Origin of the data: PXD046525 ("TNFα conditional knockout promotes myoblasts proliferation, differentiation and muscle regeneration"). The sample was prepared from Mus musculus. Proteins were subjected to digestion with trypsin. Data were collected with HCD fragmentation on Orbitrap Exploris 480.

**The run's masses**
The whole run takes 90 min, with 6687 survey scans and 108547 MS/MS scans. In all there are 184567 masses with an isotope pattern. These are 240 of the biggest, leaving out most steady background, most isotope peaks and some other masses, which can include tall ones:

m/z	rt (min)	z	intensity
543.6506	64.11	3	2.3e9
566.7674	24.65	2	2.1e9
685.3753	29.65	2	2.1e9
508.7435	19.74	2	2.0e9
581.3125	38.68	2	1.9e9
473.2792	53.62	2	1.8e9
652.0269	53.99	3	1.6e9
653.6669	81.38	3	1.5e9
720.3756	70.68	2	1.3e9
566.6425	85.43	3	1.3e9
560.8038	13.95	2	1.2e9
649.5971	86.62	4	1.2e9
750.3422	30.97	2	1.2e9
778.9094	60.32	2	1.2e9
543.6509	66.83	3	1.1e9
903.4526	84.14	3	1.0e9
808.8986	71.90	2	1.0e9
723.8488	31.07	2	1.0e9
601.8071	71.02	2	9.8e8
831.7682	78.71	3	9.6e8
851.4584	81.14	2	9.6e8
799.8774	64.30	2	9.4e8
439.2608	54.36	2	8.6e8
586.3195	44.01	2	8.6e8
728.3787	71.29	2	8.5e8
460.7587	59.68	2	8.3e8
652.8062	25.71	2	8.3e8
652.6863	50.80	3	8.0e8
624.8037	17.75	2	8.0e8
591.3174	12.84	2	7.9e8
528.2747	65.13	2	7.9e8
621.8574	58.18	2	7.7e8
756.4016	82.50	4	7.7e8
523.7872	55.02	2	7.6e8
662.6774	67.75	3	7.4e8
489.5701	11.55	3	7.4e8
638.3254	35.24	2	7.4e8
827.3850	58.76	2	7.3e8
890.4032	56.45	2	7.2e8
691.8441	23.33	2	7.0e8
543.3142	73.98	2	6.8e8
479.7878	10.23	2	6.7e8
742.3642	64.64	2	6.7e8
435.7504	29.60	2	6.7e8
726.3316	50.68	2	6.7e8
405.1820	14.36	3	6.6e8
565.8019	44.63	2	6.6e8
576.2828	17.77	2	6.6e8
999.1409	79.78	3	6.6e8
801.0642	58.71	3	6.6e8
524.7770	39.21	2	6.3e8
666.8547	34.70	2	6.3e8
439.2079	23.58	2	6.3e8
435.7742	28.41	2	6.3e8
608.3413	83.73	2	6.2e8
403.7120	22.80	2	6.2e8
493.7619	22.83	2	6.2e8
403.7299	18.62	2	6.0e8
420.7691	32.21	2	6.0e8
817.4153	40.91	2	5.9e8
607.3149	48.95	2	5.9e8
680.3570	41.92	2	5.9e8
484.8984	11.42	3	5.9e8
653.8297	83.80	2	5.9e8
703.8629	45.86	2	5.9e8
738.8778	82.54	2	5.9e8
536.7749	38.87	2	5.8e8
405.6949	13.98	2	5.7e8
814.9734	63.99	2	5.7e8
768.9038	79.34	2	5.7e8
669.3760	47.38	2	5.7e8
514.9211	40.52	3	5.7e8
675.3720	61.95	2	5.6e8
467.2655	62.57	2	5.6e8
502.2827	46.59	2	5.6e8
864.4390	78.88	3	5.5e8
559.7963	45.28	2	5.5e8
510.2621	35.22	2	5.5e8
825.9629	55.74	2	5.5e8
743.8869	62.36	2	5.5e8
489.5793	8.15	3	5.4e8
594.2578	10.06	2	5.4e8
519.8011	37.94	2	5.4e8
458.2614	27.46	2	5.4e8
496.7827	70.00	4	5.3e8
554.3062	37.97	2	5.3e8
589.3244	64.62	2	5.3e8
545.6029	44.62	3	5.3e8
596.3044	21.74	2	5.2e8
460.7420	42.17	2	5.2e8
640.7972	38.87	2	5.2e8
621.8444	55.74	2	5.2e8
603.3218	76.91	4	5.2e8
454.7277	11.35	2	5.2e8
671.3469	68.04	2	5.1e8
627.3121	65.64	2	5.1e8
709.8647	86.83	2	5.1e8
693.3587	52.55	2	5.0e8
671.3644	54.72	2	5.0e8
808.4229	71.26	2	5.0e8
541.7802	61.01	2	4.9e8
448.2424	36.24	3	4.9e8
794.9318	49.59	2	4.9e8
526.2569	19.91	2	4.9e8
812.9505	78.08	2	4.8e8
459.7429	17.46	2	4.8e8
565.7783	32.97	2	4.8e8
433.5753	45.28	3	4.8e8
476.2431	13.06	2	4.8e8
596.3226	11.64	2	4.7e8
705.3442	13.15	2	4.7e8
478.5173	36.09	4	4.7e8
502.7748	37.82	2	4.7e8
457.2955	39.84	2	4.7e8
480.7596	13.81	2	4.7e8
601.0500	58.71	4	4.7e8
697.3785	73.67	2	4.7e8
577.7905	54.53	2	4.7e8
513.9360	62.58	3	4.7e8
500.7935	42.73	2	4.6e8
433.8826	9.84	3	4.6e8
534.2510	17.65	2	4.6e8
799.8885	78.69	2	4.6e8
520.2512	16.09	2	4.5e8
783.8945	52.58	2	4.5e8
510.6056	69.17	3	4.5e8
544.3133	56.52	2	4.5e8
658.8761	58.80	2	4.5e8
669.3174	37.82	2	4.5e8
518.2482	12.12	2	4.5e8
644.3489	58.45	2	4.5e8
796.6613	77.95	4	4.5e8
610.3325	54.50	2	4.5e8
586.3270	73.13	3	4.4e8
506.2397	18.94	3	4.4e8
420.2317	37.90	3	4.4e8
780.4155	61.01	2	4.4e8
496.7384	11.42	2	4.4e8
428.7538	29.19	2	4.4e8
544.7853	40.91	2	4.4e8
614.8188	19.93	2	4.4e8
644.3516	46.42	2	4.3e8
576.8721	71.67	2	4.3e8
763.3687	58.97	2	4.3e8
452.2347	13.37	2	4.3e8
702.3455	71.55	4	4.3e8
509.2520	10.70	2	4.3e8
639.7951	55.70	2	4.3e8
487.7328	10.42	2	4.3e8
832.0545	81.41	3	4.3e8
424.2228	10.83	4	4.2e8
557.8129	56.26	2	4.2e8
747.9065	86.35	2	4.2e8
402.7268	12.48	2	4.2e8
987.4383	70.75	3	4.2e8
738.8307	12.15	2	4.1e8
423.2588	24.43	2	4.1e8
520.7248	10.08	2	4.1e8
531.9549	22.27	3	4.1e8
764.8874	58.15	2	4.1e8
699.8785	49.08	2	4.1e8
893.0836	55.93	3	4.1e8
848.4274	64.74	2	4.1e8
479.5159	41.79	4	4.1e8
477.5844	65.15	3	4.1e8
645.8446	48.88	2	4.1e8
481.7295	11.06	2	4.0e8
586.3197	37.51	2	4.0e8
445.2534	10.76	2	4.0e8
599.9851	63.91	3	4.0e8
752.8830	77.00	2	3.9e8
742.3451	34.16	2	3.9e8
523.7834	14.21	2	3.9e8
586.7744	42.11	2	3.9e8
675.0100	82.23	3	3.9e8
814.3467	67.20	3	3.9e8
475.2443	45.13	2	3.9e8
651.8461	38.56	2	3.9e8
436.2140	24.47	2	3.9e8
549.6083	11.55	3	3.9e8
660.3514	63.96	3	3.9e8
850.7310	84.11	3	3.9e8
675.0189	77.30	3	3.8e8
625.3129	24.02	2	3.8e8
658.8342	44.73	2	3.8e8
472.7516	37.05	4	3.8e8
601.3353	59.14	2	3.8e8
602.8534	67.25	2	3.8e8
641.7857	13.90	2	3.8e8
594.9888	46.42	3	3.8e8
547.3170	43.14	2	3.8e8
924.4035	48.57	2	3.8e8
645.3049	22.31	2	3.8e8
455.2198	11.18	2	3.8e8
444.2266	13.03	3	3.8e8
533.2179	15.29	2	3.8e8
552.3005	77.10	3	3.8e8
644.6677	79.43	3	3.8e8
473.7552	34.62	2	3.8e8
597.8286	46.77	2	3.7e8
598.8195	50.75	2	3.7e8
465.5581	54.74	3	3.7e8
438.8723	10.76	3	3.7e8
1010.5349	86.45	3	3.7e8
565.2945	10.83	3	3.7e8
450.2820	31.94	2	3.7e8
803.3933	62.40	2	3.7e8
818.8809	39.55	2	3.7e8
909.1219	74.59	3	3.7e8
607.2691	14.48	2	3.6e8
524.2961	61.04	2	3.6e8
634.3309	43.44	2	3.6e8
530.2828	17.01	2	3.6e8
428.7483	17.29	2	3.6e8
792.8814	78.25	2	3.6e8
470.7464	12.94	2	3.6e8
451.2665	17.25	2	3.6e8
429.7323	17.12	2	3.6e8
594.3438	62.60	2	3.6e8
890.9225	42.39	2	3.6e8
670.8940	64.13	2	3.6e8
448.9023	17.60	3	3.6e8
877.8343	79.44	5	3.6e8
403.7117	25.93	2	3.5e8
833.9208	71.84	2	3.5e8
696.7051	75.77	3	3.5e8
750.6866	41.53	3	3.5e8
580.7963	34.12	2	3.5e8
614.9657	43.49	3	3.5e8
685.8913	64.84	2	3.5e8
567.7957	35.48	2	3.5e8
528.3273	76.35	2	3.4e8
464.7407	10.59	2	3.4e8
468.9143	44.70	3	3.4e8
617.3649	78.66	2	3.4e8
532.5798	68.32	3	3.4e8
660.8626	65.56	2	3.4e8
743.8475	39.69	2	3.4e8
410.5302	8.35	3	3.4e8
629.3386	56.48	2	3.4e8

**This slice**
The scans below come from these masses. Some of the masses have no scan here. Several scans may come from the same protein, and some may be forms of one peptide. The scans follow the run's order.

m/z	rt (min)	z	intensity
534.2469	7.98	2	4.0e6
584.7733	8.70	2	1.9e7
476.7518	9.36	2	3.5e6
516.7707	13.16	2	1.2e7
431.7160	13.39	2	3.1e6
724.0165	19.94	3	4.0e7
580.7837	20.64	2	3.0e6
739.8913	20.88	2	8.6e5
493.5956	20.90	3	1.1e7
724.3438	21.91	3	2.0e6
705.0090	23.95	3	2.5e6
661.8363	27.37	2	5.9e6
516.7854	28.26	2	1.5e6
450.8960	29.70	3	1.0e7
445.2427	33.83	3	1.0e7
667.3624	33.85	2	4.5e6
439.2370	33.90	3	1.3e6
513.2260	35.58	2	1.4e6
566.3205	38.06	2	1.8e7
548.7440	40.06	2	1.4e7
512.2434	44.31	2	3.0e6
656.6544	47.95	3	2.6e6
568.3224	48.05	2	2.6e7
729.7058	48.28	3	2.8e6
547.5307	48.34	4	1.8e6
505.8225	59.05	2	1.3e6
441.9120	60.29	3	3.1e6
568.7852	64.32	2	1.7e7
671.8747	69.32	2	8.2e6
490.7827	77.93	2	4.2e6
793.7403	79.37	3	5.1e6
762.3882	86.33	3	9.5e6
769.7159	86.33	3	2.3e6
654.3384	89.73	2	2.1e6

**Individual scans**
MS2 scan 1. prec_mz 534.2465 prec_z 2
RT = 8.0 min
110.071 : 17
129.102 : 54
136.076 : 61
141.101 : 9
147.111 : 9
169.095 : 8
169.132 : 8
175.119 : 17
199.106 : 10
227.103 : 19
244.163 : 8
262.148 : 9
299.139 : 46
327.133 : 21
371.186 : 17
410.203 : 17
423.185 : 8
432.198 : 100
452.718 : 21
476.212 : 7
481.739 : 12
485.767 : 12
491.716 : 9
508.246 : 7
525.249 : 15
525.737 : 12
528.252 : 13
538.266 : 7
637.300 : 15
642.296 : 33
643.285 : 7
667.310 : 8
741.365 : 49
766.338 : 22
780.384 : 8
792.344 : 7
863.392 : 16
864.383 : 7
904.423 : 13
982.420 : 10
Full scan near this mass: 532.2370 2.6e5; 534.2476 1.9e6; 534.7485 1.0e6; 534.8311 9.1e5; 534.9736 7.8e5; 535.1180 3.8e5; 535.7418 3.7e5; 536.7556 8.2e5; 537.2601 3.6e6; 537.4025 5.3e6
Sequence: YYVNHESR (0.90)
Identified fragments:
110.071: immonium H
136.076: immonium Y
175.119: y1
262.148: y2
299.139: a2
327.133: b2
371.186: y6^2+
452.718: y7^2+
525.249: p-H2O^2+
525.737: p-NH3^2+
528.252: y4
642.296: y5
741.365: y6
904.423: y7

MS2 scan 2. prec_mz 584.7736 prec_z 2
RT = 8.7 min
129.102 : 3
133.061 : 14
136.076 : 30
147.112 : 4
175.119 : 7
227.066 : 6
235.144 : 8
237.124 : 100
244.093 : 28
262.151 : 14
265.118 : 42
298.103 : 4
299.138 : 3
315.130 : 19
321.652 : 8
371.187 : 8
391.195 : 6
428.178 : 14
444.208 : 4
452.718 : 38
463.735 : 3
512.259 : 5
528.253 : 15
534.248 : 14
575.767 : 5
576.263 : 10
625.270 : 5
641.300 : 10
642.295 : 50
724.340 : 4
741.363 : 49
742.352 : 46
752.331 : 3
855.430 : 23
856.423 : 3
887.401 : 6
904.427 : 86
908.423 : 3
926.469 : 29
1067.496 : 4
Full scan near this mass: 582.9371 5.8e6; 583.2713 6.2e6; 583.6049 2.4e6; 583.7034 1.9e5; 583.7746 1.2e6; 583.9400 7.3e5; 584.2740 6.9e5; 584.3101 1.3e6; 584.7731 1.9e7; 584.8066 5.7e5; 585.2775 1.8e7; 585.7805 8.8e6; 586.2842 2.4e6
Relative to scan 1, this peptide measures about 101.05 Da heavier. Recurring here: that scan's y1, y2, y4, y5, y6, y6^2+, y7 and y7^2+. Shifted by that mass: that scan's b2 to 428.178 (b3 here).
Sequence: TYYVNHESR (0.99)
Identified fragments:
136.076: immonium Y
175.119: y1
237.124: a2
262.151: y2
265.118: b2
321.652: y5^2+
371.187: y6^2+
391.195: y3
428.178: b3
444.208: y7-NH3^2+
452.718: y7^2+
528.253: y4
534.248: y8^2+
575.767: p-H2O^2+
576.263: p-NH3^2+
625.270: y5-NH3
641.300: b5
642.295: y5
724.340: y6-NH3
741.363: y6
887.401: y7-NH3
904.427: y7
1067.496: y8

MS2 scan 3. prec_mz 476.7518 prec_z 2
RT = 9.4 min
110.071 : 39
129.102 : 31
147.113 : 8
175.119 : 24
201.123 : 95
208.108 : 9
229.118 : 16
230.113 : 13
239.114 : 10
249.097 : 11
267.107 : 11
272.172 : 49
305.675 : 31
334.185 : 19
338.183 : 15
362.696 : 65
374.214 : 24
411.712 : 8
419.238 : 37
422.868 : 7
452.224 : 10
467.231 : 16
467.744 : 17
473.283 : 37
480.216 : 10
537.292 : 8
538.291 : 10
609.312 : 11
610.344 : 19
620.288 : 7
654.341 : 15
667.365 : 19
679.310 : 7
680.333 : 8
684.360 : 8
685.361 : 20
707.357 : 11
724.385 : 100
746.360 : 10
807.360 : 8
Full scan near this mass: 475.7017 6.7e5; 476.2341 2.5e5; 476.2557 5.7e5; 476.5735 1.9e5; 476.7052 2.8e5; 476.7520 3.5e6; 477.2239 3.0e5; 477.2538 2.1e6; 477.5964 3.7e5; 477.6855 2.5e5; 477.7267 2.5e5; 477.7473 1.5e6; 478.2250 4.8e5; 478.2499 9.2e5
Sequence: DLGGHVQAR (0.99)
Identified fragments:
110.071: immonium H
175.119: y1
201.123: a2
229.118: b2
305.675: y5^2+
334.185: y6^2+
362.696: y7^2+
374.214: y3
419.238: y8^2+
452.224: a5
467.744: p-H2O^2+
473.283: y4
480.216: b5
610.344: y5
667.365: y6
724.385: y7

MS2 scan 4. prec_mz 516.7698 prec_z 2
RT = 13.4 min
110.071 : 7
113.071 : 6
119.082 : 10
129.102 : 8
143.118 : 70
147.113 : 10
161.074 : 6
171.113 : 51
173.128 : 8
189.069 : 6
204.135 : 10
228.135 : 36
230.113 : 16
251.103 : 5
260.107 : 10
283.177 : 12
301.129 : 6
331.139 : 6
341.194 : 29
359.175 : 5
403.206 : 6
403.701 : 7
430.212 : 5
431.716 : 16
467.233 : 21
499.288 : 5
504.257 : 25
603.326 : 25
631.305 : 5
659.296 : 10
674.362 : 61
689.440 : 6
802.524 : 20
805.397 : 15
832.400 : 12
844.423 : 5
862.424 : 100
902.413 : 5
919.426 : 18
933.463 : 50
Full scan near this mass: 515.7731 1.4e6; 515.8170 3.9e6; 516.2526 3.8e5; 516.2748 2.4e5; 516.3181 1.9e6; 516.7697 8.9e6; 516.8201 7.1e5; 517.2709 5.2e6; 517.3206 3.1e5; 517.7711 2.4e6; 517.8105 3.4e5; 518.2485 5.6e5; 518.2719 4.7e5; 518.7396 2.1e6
Sequence: VAGMAVYHGK (0.99)
Identified fragments:
110.071: immonium H
129.102: y1-H2O
143.118: a2
147.113: y1
161.074: internal GM-CO
171.113: b2
189.069: internal GM
204.135: y2
228.135: b3
260.107: internal AGM
301.129: internal YH
341.194: y3
359.175: b4
403.206: y7^2+
430.212: b5
431.716: y8^2+
467.233: y9^2+
504.257: y4
603.326: y5
674.362: y6
805.397: y7
862.424: y8
933.463: y9

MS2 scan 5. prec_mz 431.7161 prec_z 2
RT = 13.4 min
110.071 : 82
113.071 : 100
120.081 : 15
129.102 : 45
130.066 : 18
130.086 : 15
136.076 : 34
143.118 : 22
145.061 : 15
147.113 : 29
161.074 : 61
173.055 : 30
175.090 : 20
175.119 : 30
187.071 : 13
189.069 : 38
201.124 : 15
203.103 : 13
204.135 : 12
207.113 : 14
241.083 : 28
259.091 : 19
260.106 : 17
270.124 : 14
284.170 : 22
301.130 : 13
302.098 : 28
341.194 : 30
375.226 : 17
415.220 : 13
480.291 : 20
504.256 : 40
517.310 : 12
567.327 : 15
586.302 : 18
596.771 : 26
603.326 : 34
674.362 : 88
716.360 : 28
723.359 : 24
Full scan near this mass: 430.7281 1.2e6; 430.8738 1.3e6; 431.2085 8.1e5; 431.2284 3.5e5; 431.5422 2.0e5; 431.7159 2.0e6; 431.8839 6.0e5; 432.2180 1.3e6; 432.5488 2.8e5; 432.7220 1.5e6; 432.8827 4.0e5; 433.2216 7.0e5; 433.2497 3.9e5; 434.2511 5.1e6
Compared with scan 4, the neutral mass is about 170.11 Da lighter. The peaks in common include scan 4's y1, y2, y3, y4, y5 and y6. Moved by the same mass: that scan's b4 to 189.069 (b2 here), b5 to 260.106 (b3 here).
Sequence: GMAVYHGK (0.99)
Identified fragments:
110.071: immonium H
129.102: y1-H2O
130.086: y1-NH3
136.076: immonium Y
147.113: y1
161.074: a2
189.069: b2
204.135: y2
260.106: b3
301.130: internal YH
341.194: y3
504.256: y4
586.302: y5-NH3
603.326: y5
674.362: y6

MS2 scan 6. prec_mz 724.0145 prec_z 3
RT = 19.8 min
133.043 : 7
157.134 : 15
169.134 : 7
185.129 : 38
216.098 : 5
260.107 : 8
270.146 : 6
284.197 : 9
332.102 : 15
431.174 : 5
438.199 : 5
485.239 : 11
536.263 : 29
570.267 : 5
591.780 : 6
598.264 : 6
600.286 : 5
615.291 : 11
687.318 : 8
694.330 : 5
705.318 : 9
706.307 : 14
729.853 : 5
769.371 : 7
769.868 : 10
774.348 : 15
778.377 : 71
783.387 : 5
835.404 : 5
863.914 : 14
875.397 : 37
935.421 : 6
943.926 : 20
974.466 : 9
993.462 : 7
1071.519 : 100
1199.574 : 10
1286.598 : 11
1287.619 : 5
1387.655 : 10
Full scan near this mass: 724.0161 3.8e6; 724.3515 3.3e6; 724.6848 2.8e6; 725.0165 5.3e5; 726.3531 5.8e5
Sequence: LAVC[Carbamidomethyl]GNPATSQPVTSSNHSSR (0.99)
Identified fragments:
133.043: immonium C(cam)
157.134: a2
185.129: b2
216.098: internal SQ
260.107: internal VC[Carbamidomethyl]
270.146: internal PAT
284.197: b3
332.102: internal C[Carbamidomethyl]GN
431.174: internal VC[Carbamidomethyl]GN
438.199: y8^2+
485.239: internal PATSQ
536.263: y10^2+
591.780: y11-NH3^2+
598.264: b6-NH3
600.286: y5
615.291: b6
687.318: y6
694.330: y13^2+
729.853: y14^2+
769.371: y15-H2O^2+
769.868: y15-NH3^2+
774.348: y7
778.377: y15^2+
783.387: b8
835.404: y16^2+
863.914: y17^2+
875.397: y8
935.421: y18-NH3^2+
943.926: y18^2+
974.466: y9
993.462: y19^2+
1071.519: y10
1199.574: y11
1286.598: y12
1387.655: y13

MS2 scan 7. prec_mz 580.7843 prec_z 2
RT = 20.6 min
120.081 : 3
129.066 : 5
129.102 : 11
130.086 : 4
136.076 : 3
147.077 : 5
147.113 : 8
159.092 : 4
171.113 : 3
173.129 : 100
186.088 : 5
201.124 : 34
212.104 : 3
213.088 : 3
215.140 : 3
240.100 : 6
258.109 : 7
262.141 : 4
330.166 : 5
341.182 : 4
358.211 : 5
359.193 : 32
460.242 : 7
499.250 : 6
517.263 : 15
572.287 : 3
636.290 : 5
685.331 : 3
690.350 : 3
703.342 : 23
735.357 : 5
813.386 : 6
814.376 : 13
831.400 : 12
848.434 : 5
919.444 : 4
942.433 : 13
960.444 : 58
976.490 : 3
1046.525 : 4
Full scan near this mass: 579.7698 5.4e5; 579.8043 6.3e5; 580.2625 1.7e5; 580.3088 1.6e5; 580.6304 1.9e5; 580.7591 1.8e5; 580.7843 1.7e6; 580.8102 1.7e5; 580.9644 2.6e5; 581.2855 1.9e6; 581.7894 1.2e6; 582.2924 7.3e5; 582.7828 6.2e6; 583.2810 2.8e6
Sequence: TVEQWGTPDK (0.99)
Identified fragments:
129.102: y1-H2O
130.086: y1-NH3
147.113: y1
159.092: immonium W
173.129: a2
201.124: b2
213.088: internal PD
240.100: internal EQ-H2O
258.109: internal EQ
262.141: y2
330.166: b3
341.182: y3-H2O
359.193: y3
460.242: y4
499.250: y5-H2O
517.263: y5
685.331: y6-H2O
703.342: y6
813.386: y7-H2O
814.376: y7-NH3
831.400: y7
942.433: y8-H2O
960.444: y8

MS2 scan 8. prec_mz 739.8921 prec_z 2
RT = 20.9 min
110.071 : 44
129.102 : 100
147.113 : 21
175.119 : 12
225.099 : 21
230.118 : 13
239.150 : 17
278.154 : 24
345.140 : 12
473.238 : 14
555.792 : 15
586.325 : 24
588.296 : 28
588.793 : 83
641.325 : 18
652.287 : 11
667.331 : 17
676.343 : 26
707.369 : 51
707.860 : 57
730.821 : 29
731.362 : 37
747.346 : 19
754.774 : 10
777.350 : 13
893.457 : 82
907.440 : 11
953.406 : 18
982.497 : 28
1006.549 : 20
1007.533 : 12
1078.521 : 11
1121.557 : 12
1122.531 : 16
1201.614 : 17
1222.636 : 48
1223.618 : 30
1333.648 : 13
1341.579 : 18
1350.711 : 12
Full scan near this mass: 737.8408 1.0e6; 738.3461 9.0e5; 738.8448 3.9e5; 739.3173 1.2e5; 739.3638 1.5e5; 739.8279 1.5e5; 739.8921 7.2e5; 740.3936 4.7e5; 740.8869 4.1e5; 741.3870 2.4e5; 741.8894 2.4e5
Sequence: KQTDIPNKFEMK (0.99)
Identified fragments:
129.102: y1-H2O
147.113: y1
239.150: b2-H2O
278.154: y2
345.140: internal QTD
473.238: b4
586.325: b5
667.331: y11-NH3^2+
731.362: p-NH3^2+
747.346: internal PNKFEM
893.457: y7
1006.549: y8
1121.557: y9
1201.614: b10
1222.636: y10
1333.648: y11-NH3

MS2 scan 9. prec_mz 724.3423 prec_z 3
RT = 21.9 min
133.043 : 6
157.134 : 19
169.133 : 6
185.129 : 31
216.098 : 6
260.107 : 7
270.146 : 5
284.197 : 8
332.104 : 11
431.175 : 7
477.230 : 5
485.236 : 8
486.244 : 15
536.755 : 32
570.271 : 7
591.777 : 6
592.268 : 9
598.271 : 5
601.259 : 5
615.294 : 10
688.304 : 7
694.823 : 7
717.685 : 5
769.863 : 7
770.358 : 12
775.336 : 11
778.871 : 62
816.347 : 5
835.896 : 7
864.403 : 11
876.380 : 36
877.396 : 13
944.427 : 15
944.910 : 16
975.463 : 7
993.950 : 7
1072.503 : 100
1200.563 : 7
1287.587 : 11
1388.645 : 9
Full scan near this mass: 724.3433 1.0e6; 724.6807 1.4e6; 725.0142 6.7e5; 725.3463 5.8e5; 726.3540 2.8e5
Against scan 6, this peptide measures about 0.98 Da heavier. Recurring here: scan 6's b2, b3 and b6. Shifted by that mass: scan 6's y6 to 688.304, y7 to 775.336, y8 to 876.380, y9 to 975.463, y10 to 1072.503.
Sequence: LAVC[Carbamidomethyl]GNPATSQPVTSSN[Deamidated]HSSR (0.98)
Identified fragments:
133.043: immonium C(cam)
157.134: a2
185.129: b2
216.098: internal SQ
260.107: internal VC[Carbamidomethyl]
270.146: internal PAT
284.197: b3
332.104: internal C[Carbamidomethyl]GN
431.175: internal VC[Carbamidomethyl]GN
485.236: internal PATSQ
486.244: y4
536.755: y10^2+
591.777: y11-H2O^2+
592.268: y11-NH3^2+
598.271: b6-NH3
615.294: b6
688.304: y6
694.823: y13^2+
769.863: y15-H2O^2+
770.358: y15-NH3^2+
775.336: y7
778.871: y15^2+
835.896: y16^2+
864.403: y17^2+
876.380: y8
944.427: y18^2+
975.463: y9
993.950: y19^2+
1072.503: y10
1200.563: y11
1287.587: y12
1388.645: y13

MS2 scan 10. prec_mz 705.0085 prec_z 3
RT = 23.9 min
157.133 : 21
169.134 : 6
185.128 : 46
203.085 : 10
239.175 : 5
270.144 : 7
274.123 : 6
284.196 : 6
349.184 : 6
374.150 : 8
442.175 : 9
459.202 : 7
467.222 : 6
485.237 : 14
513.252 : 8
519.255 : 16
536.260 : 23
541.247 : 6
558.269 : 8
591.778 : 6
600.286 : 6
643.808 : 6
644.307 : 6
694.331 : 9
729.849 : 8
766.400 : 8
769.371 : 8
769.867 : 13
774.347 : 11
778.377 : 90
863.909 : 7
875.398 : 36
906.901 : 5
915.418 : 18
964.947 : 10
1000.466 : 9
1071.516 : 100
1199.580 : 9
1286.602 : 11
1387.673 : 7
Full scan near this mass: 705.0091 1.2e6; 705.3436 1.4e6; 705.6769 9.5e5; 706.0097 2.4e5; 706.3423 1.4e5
Compared with scan 6, the neutral mass is about 57.02 Da lighter. Shared peaks include that scan's y10, y10^2+, y11, y12, y13^2+, y14^2+, y15^2+ and y17^2+. Shifted by that mass, divided by the ion's charge: that scan's b6 to 558.269, y18^2+ to 915.418, y19^2+ to 964.947.
Sequence: LAVCGNPATSQPVTSSNHSSR (0.99)
Identified fragments:
157.133: a2
185.128: b2
203.085: internal VC
270.144: internal PAT
274.123: internal AVC
284.196: b3
349.184: y3
374.150: internal VCGN
485.237: internal PATSQ
536.260: y10^2+
541.247: b6-NH3
558.269: b6
591.778: y11-NH3^2+
600.286: y5
643.808: y12^2+
644.307: y12^2+ isotope
694.331: y13^2+
729.849: y14^2+
769.371: y15-H2O^2+
769.867: y15-NH3^2+
774.347: y7
778.377: y15^2+
863.909: y17^2+
875.398: y8
906.901: y18-NH3^2+
915.418: y18^2+
964.947: y19^2+
1000.466: y20^2+
1071.516: y10
1199.580: y11
1286.602: y12

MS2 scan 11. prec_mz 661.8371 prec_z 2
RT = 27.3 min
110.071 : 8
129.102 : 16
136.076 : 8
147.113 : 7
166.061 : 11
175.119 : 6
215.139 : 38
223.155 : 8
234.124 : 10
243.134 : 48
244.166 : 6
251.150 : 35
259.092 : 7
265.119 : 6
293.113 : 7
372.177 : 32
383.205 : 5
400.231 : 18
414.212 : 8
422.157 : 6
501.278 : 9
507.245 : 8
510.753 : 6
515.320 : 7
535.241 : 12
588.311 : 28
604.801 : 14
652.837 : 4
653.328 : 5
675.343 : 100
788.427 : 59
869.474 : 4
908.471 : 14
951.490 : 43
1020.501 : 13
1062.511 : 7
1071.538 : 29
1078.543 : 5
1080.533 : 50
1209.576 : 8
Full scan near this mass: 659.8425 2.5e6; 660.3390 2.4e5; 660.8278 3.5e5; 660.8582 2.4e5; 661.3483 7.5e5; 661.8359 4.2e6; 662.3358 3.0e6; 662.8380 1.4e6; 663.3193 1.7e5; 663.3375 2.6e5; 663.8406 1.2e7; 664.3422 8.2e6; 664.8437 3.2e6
Sequence: unknown

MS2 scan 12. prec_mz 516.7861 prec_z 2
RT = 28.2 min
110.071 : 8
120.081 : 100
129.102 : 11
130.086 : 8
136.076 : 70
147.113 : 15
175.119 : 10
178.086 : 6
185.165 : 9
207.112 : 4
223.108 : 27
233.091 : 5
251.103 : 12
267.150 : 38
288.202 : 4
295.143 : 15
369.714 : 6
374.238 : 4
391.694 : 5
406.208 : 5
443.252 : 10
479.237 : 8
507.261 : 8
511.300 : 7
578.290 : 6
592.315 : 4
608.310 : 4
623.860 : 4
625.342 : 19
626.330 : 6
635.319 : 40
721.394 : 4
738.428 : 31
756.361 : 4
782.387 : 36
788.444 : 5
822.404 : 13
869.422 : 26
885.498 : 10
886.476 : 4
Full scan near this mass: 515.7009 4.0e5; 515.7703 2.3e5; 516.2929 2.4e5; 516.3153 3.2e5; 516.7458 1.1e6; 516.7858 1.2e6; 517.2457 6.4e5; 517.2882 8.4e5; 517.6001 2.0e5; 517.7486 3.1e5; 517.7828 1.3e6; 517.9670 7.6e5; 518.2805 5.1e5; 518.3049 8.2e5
Sequence: FFINHNIK (0.99)
Identified fragments:
110.071: immonium H
120.081: immonium F
129.102: y1-H2O
130.086: y1-NH3
147.113: y1
267.150: a2
295.143: b2
369.714: y6^2+
374.238: y3
443.252: y7^2+
479.237: internal INHN
511.300: y4
608.310: y5-NH3
625.342: y5
721.394: y6-NH3
738.428: y6
869.422: b7-NH3
885.498: y7

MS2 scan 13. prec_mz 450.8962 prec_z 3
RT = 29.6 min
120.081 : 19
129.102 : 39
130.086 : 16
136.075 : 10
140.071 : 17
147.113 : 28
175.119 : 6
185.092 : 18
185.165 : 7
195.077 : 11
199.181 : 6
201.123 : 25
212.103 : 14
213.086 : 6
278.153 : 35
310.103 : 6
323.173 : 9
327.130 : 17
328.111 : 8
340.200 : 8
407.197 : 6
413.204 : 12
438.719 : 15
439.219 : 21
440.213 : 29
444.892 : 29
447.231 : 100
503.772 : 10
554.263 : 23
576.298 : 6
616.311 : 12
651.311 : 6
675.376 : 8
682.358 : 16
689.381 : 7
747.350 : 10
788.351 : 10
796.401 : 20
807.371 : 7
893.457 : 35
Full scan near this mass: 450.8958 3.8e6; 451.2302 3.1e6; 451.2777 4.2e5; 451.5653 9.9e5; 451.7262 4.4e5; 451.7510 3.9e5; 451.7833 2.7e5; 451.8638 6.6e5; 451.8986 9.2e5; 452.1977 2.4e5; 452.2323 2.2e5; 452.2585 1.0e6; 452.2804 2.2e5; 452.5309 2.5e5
Relative to scan 8, this peptide measures about 128.10 Da lighter. Recurring here: scan 8's y1, y2 and y7.
Sequence: QTDIPNKFEMK (0.99)
Identified fragments:
120.081: immonium F
129.102: y1-H2O
130.086: y1-NH3
147.113: y1
212.103: b2-H2O
213.086: b2-NH3
278.153: y2
327.130: b3-H2O
328.111: b3-NH3
340.200: internal PNK
407.197: y3
438.719: y7-NH3^2+
440.213: b4-H2O
444.892: p-H2O^3+
447.231: y7^2+
503.772: y8^2+
554.263: y4
616.311: internal PNKFE
651.311: b6-H2O
682.358: y5
747.350: internal PNKFEM
796.401: y6
893.457: y7

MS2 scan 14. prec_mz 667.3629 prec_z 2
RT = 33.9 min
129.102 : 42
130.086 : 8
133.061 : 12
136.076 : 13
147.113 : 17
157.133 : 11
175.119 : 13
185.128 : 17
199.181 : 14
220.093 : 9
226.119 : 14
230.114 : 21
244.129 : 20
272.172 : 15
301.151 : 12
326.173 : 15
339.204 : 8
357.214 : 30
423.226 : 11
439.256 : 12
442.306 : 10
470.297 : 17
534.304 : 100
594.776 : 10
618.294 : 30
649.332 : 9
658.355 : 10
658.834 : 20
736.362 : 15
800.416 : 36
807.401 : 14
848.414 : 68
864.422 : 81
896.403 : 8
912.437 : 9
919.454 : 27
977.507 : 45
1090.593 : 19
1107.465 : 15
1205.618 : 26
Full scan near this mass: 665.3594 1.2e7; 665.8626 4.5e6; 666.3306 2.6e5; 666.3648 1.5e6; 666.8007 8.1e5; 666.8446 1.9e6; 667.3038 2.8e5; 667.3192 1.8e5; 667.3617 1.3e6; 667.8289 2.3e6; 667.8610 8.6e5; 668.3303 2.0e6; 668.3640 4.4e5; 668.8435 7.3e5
Sequence: KDILGASDPYVR (0.99)
Identified fragments:
136.076: immonium Y
175.119: y1
226.119: b2-H2O
244.129: b2
339.204: b3-H2O
357.214: b3
442.306: a4
470.297: b4
534.304: y4
649.332: y5
658.355: p-H2O^2+
736.362: y6
800.416: b8
807.401: y7
864.422: y8
977.507: y9
1090.593: y10
1205.618: y11

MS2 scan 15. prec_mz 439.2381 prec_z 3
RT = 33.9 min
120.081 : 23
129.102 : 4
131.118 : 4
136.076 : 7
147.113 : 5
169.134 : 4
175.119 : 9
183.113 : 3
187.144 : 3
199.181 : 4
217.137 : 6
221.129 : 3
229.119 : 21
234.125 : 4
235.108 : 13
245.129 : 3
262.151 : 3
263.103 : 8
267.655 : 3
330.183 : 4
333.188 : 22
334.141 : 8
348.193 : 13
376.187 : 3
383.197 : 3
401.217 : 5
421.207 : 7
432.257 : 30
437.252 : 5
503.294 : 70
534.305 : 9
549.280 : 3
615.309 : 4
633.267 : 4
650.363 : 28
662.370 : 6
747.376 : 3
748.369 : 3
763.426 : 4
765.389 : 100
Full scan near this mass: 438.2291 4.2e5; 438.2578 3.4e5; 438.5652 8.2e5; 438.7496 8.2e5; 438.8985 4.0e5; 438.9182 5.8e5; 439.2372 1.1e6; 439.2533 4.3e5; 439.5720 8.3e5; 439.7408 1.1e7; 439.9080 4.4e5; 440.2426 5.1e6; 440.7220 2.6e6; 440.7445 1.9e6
Sequence: not identified

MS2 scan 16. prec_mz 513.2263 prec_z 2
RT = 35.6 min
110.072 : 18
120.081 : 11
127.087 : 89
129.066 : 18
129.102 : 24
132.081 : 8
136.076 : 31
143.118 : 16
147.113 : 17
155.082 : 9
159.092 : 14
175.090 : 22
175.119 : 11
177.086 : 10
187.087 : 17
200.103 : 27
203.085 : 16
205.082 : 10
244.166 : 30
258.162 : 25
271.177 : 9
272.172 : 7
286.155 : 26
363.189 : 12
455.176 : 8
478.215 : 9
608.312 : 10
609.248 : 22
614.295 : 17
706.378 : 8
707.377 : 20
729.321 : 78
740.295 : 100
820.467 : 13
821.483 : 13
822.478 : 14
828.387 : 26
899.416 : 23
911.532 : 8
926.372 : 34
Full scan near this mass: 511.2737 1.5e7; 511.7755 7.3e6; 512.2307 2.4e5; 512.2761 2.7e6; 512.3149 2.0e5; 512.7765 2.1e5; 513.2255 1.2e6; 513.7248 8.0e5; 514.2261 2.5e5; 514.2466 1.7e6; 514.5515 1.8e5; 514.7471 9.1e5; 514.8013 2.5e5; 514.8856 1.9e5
Sequence: VWMMDSEK (0.99)
Identified fragments:
129.102: y1-H2O
147.113: y1
159.092: immonium W
258.162: a2
286.155: b2
363.189: y3
455.176: y7-NH3^2+
478.215: y4
609.248: y5
740.295: y6
926.372: y7

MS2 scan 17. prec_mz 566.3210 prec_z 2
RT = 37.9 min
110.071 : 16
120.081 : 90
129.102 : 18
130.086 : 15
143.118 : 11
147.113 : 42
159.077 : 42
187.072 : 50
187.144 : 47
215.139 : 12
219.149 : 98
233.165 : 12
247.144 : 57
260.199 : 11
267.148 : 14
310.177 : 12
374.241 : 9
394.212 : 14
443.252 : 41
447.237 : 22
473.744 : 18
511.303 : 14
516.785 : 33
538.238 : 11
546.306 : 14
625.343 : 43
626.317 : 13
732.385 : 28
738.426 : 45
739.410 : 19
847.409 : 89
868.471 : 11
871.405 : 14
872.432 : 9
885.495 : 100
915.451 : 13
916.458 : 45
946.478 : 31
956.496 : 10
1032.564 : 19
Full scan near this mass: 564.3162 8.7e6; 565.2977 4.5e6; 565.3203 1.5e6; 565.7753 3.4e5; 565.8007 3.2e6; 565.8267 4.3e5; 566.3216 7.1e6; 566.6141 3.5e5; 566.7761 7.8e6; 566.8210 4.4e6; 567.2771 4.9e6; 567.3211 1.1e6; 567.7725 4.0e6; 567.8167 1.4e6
Against scan 12, this peptide measures about 99.07 Da heavier. Recurring here: that scan's y1, y3, y4, y5, y6, y7 and y7^2+. Moved by the same mass: that scan's b2 to 394.212 (b3 here).
Sequence: VFFINHNIK (0.99)
Identified fragments:
110.071: immonium H
120.081: immonium F
129.102: y1-H2O
130.086: y1-NH3
147.113: y1
219.149: a2
247.144: b2
260.199: y2
374.241: y3
394.212: b3
443.252: y7^2+
511.303: y4
516.785: y8^2+
625.343: y5
738.426: y6
868.471: y7-NH3
885.495: y7
1032.564: y8
Likely interfering peptide: DAVDWVHYK [z=2] - b2 187.072, y2 310.177, y3 447.237, y4 546.306, y5 732.385, y6 847.409, y7 946.478

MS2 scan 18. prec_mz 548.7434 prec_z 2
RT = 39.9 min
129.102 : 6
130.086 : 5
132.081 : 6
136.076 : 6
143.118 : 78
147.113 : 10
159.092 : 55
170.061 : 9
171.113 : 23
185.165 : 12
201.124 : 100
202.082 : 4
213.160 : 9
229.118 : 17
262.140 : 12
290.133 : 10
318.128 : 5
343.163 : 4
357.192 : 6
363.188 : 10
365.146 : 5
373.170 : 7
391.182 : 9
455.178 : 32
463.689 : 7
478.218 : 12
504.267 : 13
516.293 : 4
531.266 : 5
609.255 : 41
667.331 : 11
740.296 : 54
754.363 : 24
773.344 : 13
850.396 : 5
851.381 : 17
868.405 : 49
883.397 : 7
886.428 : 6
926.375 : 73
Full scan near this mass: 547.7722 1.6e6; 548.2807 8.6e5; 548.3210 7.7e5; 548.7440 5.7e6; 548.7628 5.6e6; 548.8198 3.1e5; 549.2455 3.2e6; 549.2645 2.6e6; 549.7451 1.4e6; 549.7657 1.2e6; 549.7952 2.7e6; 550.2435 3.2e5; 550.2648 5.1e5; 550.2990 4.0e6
Compared with scan 16, this peptide measures about 71.03 Da heavier. Shared peaks include that scan's y1, y3, y4, y5, y6 and y7. Moved by the same mass: that scan's b2 to 357.192 (b3 here).
Sequence: AVWMMDSEK (0.99)
Identified fragments:
129.102: y1-H2O
130.086: y1-NH3
143.118: a2
147.113: y1
159.092: immonium W
171.113: b2
290.133: internal WM-CO
318.128: internal WM
357.192: b3
363.188: y3
455.178: y7-NH3^2+
463.689: y7^2+
478.218: y4
609.255: y5
740.296: y6
926.375: y7
Likely interfering peptide: DLNSYLEDK [z=2] - b2 229.118, y2 262.140, b3 343.163, y3 391.182, y4 504.267, y5 667.331, y6 754.363, y7 868.405

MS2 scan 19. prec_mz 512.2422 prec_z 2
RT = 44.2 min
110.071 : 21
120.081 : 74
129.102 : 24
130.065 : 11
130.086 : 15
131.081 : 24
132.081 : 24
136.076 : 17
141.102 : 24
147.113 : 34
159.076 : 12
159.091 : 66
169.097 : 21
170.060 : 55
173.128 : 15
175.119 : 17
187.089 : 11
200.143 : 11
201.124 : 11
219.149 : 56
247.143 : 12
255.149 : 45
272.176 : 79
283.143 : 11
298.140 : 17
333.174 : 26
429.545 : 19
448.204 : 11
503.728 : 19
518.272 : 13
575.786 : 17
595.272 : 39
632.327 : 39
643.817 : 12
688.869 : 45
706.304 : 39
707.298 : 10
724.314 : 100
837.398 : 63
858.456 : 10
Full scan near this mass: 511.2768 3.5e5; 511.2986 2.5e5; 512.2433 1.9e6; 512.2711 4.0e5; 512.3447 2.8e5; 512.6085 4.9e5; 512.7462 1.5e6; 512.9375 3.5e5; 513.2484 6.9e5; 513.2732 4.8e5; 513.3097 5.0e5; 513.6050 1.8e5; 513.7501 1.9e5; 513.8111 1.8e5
Sequence: WIEFDGEK (0.99)
Identified fragments:
120.081: immonium F
129.102: y1-H2O
130.086: y1-NH3
147.113: y1
159.091: immonium W
272.176: a2
298.140: y5^2+
333.174: y3
448.204: y4
503.728: p-NH3^2+
595.272: y5
706.304: y6-H2O
724.314: y6
837.398: y7

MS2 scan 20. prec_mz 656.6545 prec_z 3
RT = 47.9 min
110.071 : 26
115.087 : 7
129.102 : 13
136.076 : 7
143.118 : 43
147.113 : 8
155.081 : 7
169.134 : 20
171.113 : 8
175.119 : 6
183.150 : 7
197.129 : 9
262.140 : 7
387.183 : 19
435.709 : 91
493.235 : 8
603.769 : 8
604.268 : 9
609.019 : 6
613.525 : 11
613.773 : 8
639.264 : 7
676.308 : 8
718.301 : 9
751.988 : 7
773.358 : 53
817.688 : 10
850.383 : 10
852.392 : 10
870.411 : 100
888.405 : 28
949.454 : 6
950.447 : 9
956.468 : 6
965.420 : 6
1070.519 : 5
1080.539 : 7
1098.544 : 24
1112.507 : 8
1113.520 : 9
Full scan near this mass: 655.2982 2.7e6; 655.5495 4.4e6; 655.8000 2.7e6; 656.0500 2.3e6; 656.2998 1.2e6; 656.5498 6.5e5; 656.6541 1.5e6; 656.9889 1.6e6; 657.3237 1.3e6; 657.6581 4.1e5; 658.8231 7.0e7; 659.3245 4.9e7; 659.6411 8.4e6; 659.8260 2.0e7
Sequence: GKTDSNDLGPLPPGWEER (0.90)
Identified fragments:
143.118: internal LG-CO
155.081: internal GP
171.113: internal LG
175.119: y1
387.183: y6^2+
435.709: y7^2+
493.235: b10^2+
676.308: y5
718.301: b7
773.358: y6
852.392: y7-H2O
870.411: y7
888.405: b9
1080.539: y9
1098.544: b11

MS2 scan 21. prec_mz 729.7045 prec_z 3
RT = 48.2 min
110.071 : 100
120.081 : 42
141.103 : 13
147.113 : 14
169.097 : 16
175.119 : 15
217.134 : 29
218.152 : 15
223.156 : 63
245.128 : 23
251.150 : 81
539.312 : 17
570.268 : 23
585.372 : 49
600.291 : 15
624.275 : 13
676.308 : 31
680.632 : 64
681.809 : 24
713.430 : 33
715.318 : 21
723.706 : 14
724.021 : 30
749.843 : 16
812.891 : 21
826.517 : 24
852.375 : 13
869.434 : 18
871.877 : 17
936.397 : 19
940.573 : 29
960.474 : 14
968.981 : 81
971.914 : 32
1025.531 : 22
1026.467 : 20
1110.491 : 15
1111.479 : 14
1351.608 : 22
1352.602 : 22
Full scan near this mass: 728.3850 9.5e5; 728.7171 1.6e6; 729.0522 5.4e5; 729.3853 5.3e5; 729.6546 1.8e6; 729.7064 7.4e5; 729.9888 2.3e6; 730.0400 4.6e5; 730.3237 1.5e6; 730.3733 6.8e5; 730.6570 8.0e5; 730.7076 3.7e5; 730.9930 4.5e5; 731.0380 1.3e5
Sequence: HLAQIGDEMDHNIQPTLVR (0.99)
Identified fragments:
110.071: immonium H
175.119: y1
223.156: a2
251.150: b2
539.312: y9^2+
585.372: y5
624.275: b11^2+
713.430: y6
723.706: p-H2O^3+
812.891: y14^2+
826.517: y7
869.434: y15^2+
960.474: y17-NH3^2+
968.981: y17^2+
1025.531: y18^2+
1110.491: b10

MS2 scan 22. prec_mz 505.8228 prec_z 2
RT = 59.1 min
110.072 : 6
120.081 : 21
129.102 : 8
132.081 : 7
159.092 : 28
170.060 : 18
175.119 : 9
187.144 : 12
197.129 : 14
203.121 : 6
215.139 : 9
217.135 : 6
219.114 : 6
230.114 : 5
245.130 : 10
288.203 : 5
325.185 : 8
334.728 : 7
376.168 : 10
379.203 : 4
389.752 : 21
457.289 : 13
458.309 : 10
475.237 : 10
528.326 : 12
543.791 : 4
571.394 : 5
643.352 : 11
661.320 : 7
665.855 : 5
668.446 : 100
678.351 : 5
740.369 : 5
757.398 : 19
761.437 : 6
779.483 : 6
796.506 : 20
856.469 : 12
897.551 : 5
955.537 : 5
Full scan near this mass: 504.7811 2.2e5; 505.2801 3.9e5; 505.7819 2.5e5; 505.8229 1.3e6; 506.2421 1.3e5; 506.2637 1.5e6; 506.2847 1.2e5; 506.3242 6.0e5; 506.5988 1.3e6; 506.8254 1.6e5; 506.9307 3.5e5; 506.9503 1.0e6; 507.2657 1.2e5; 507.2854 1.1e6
Sequence: LTQPLGLLR (0.99)
Identified fragments:
175.119: y1
187.144: a2
197.129: b2-H2O
215.139: b2
230.114: internal TQ
288.203: y2
325.185: b3-H2O
334.728: y6^2+
458.309: y4
571.394: y5
668.446: y6
779.483: y7-NH3
796.506: y7
897.551: y8

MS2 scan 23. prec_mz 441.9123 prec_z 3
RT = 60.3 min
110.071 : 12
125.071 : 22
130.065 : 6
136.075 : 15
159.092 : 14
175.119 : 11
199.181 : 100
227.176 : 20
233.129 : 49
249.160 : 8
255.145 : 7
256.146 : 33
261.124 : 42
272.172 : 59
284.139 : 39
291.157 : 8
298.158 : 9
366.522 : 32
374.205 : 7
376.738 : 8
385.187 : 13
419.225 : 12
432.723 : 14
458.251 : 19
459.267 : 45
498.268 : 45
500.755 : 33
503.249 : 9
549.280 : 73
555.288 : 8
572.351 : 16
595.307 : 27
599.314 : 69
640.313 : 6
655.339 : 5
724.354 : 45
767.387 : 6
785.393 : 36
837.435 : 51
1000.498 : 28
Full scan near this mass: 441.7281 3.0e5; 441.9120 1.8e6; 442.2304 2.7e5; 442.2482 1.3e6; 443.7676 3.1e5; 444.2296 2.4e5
Sequence: LIPYIEHWPR (0.99)
Identified fragments:
110.071: immonium H
136.075: immonium Y
159.092: immonium W
175.119: y1
199.181: a2
227.176: b2
233.129: internal PY-CO
255.145: y2-NH3
256.146: internal WP-CO
261.124: internal PY
272.172: y2
284.139: internal WP
298.158: y4^2+
366.522: y8^3+
374.205: internal IPY
419.225: y6^2+
458.251: y3
500.755: y7^2+
503.249: internal PYIE
549.280: y8^2+
595.307: y4
640.313: internal PYIEH
724.354: y5
837.435: y6
1000.498: y7

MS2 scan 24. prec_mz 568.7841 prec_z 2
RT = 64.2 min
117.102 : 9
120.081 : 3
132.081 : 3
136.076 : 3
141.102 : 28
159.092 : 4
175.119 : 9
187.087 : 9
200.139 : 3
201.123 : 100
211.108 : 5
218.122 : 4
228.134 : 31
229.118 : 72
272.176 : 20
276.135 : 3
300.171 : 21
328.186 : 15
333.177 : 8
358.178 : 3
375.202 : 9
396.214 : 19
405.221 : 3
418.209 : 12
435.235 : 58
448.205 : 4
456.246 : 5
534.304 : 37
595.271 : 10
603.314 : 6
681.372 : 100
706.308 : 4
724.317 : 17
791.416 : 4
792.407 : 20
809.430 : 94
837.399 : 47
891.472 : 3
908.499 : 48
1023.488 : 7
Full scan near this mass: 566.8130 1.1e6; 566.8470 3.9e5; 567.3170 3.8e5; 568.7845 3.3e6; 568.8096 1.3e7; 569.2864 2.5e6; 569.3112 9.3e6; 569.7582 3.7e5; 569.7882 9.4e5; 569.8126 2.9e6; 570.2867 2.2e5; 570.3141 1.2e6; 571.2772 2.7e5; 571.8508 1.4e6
Against scan 19, this peptide measures about 113.08 Da heavier. The peaks in common include scan 19's y3, y4, y5, y6 and y7.
Sequence: LWIEFDGEK (0.99)
Identified fragments:
120.081: immonium F
159.092: immonium W
272.176: a2
300.171: b2
333.177: y3
448.205: y4
595.271: y5
706.308: y6-H2O
724.317: y6
837.399: y7
1023.488: y8
Likely interfering peptide: DIVQFVPYR [z=2] - y1 175.119, b2 229.118, b3 328.186, y3 435.235, b4 456.246, y4 534.304, b5 603.314, y5 681.372, y6 809.430, y7 908.499

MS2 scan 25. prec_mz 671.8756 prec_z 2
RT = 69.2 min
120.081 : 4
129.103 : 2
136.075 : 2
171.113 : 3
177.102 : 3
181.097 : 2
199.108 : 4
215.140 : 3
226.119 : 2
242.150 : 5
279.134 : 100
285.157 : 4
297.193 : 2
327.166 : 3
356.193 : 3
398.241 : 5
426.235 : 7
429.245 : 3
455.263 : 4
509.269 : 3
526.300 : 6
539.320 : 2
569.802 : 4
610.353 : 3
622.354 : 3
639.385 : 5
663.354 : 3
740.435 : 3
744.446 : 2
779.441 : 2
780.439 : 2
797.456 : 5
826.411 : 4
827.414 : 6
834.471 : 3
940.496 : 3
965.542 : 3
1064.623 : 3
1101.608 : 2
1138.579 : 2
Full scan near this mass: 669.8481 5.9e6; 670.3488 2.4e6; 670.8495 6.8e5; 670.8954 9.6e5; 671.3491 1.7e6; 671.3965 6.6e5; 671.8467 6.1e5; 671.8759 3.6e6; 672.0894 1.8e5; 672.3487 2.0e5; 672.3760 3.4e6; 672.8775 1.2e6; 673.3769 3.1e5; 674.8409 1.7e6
Sequence: LQNVAITGPAVPY (0.99)
Identified fragments:
136.075: immonium Y
171.113: internal VA
215.140: internal IT
226.119: internal GPA
242.150: b2
279.134: y2
285.157: internal NVA
327.166: internal TGPA
356.193: b3
398.241: internal NVAI
455.263: b4
509.269: b5-NH3
526.300: b5
622.354: b6-NH3
639.385: b6
663.354: p-NH3^2+
740.435: b7
779.441: b8-H2O
780.439: b8-NH3
797.456: b8
965.542: b10
1064.623: b11
1101.608: y11

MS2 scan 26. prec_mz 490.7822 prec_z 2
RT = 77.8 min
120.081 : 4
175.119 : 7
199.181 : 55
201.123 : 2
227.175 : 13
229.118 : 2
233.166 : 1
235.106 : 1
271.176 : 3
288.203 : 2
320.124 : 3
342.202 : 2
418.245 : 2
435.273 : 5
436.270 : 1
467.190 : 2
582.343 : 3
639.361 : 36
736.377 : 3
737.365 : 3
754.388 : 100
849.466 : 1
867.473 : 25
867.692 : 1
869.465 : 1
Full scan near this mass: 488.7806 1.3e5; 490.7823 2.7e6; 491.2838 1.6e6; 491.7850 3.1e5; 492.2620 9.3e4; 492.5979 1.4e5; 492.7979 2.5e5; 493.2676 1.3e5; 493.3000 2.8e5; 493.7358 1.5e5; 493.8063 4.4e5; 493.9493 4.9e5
Sequence: LLDGFFIR (0.99)
Identified fragments:
120.081: immonium F
175.119: y1
199.181: a2
201.123: internal LD-CO
227.175: b2
229.118: internal LD
271.176: y2-NH3
288.203: y2
320.124: internal DGF
342.202: b3
418.245: y3-NH3
435.273: y3
467.190: internal DGFF
582.343: y4
639.361: y5
736.377: y6-H2O
737.365: y6-NH3
754.388: y6
849.466: y7-H2O
867.473: y7

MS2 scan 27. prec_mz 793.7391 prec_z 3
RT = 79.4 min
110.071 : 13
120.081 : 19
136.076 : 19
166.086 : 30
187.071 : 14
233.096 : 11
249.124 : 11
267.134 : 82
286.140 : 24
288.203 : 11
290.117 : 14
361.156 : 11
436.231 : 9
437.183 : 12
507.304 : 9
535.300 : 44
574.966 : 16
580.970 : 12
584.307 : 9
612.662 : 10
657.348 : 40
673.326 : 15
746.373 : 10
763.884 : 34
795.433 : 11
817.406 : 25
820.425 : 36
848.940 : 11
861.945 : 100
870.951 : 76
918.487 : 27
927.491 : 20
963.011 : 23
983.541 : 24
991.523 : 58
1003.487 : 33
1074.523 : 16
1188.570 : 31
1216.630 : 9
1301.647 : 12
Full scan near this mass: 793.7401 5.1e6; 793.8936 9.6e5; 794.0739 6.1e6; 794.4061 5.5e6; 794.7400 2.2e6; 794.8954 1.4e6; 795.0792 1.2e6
Sequence: LGQHVPTLHPTSEELTIAGMTF (0.99)
Identified fragments:
110.071: immonium H
120.081: immonium F
166.086: y1
233.096: internal MT
249.124: y2-H2O
267.134: y2
286.140: internal PTS
290.117: internal GMT
361.156: internal AGMT
436.231: b4
437.183: y4-H2O
507.304: a5
535.300: b5
763.884: b14^2+
820.425: b15^2+
861.945: b16-H2O^2+
870.951: b16^2+
918.487: b17-H2O^2+
927.491: b17^2+
963.011: b18^2+
983.541: b9
991.523: b19^2+

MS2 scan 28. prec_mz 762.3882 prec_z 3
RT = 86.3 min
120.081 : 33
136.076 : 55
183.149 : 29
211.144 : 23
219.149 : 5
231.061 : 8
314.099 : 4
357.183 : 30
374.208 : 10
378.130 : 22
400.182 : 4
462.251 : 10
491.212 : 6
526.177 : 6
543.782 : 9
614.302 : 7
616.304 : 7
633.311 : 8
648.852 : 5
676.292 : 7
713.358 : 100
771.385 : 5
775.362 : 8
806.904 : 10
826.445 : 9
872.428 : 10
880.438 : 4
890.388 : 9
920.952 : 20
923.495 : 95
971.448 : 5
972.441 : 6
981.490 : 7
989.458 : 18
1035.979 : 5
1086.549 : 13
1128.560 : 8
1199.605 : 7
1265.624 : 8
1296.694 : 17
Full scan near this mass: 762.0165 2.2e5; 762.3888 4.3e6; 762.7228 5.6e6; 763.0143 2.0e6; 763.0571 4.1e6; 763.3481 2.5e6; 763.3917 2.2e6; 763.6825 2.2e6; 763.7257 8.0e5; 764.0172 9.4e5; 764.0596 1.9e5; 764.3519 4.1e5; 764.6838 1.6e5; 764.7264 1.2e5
Sequence: DDFLGQVDVPLYPLPTENPR (0.99)
Identified fragments:
120.081: immonium F
136.076: immonium Y
183.149: internal PL-CO
211.144: internal PL
231.061: b2
357.183: y6^2+
374.208: internal PLY
378.130: b3
400.182: internal GQVD
462.251: y8^2+
491.212: b4
543.782: y9^2+
616.304: y5
648.852: y11^2+
676.292: b6
713.358: y6
775.362: b7
826.445: y7
890.388: b8
923.495: y8
971.448: b9-H2O
989.458: b9
1086.549: y9
1199.605: b11
1296.694: y11
Likely interfering peptide: ESDDPMAYIHFTAEGEVTFK [z=3] - y8 880.438, y9 981.490, y10 1128.560, y11 1265.624

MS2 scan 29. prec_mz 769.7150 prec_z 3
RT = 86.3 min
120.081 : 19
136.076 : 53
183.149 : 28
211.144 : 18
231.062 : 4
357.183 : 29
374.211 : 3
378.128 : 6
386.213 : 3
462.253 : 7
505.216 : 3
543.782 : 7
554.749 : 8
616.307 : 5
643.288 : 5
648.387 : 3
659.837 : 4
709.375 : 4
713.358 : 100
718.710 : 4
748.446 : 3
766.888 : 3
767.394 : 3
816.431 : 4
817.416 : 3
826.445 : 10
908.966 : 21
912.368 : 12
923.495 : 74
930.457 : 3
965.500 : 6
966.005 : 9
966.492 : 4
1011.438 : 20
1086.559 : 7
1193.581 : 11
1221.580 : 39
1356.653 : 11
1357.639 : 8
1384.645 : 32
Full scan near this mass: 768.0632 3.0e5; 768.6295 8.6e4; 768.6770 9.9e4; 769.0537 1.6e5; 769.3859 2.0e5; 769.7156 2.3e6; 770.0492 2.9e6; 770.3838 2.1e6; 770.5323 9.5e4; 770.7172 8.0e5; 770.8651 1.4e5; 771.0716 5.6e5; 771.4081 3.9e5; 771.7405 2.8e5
Against scan 28, this peptide measures about 21.98 Da heavier. Shared peaks include that scan's y5, y6, y6^2+, y7, y8, y8^2+, y9 and y9^2+. Shifted by that mass: that scan's b8 to 912.368, b9 to 1011.438, b11 to 1221.580.
Sequence: DDFLGQVDVPLYPLPTENPR, carrying a sodium ion in place of a proton (+21.982 Da) at an undetermined site (0.90)
Identified fragments:
120.081: immonium F
136.076: immonium Y
183.149: internal PL-CO
211.144: internal PL
231.062: b2
357.183: y6^2+
378.128: b3
386.213: y3
462.253: y8^2+
543.782: y9^2+
616.307: y5
713.358: y6
766.888: y13^2+
767.394: y13^2+ isotope
816.431: y14^2+
826.445: y7
908.966: y16^2+
912.368: b8
923.495: y8
965.500: y17^2+
966.005: y17^2+ isotope
1011.438: b9
1086.559: y9
1193.581: a11
1221.580: b11
1356.653: a12
1384.645: b12

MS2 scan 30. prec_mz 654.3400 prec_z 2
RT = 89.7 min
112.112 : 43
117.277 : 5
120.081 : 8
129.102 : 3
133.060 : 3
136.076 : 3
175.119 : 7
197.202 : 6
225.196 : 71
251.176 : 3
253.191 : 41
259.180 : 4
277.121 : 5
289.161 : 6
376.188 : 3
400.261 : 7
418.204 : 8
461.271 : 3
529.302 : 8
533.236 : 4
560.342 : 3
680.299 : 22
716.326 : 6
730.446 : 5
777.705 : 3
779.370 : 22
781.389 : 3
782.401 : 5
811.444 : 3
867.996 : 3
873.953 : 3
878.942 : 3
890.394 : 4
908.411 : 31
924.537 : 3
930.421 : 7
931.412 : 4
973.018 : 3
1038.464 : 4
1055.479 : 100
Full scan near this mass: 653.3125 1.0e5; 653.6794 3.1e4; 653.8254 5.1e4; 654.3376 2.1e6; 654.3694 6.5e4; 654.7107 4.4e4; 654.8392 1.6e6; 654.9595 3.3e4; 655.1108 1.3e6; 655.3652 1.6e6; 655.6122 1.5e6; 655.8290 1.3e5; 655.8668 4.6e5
Sequence: [Delta:H(2)C(2)]-ILFEVFDENR (0.70); or [Delta:H(2)C(2)]-LLFEVFDENR (0.10)
Identified fragments for the leading candidate:
112.112: a1
120.081: immonium F
175.119: y1
225.196: a2
253.191: b2
277.121: internal FE
289.161: y2
376.188: internal FEV
400.261: b3
418.204: y3
529.302: b4
533.236: y4
680.299: y5
779.370: y6
890.394: y7-H2O
908.411: y7
1055.479: y8

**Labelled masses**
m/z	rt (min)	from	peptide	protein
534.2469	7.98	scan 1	YYVNHESR	Nedd4
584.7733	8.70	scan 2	TYYVNHESR	Nedd4
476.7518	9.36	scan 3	DLGGHVQAR	Sar1b
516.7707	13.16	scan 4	VAGMAVYHGK	Nedd4
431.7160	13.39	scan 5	GMAVYHGK	Nedd4
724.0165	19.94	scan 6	LAVC[Carbamidomethyl]GNPATSQPVTSSNHSSR	Nedd4
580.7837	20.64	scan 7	TVEQWGTPDK	Nedd4
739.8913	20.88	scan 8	KQTDIPNKFEMK	Nedd4
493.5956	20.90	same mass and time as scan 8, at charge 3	KQTDIPNKFEMK	Nedd4
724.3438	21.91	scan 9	LAVC[Carbamidomethyl]GNPATSQPVTSSN[Deamidated]HSSR	Nedd4
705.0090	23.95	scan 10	LAVCGNPATSQPVTSSNHSSR	Nedd4
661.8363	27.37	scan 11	not assigned	-
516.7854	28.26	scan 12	FFINHNIK	Nedd4
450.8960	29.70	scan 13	QTDIPNKFEMK	Nedd4
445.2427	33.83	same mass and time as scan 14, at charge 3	KDILGASDPYVR	Nedd4
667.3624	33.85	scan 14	KDILGASDPYVR	Nedd4
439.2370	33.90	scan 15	not assigned	-
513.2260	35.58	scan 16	VWMMDSEK	Nedd4
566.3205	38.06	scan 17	VFFINHNIK	Nedd4
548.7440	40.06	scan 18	AVWMMDSEK	Nedd4
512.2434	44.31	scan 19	WIEFDGEK	Nedd4
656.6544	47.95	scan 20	GKTDSNDLGPLPPGWEER	Nedd4
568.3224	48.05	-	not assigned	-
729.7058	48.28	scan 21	HLAQIGDEMDHNIQPTLVR	Bid
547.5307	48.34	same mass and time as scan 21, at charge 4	HLAQIGDEMDHNIQPTLVR	Bid
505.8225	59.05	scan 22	LTQPLGLLR	Myadm
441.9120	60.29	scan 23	LIPYIEHWPR	Coq9
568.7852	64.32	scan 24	LWIEFDGEK	Nedd4
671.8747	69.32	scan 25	LQNVAITGPAVPY	Nedd4
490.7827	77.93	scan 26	LLDGFFIR	Nedd4 (or a close relative)
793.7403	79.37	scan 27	LGQHVPTLHPTSEELTIAGMTF	Sar1b (or a close relative)
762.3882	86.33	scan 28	DDFLGQVDVPLYPLPTENPR	Nedd4
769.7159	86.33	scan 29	DDFLGQVDVPLYPLPTENPR, carrying a sodium ion in place of a proton (+21.982 Da) at an undetermined site	Nedd4
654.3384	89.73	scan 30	[Delta:H(2)C(2)]-ILFEVFDENR (uncertain)	Nedd4 (or a close relative), if the peptide is right

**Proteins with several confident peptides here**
- Scans 1, 2, 4, 5, 6, 7, 8, 9, 10, 12, 13, 14, 16, 17, 18, 19, 20, 24, 25, 26, 28 and 29: 19 peptides of E3 ubiquitin-protein ligase NEDD4 (Nedd4, P46935). These scans cover residues 93-104, 159-178, 265-273, 362-382, 452-469, 476-484, 493-505, 522-533, 560-568, 628-645, 798-806 and 838-847 of its 887 residues. 1 of the peptides could also come from a close relative. Scan 30 may belong here too.
- Scans 3 and 27: 2 peptides of Small COPII coat GTPase SAR1B (Sar1b, Q9CQC9). These scans cover residues 50-71 and 75-83 of its 198 residues. 1 of the peptides could also come from a close relative.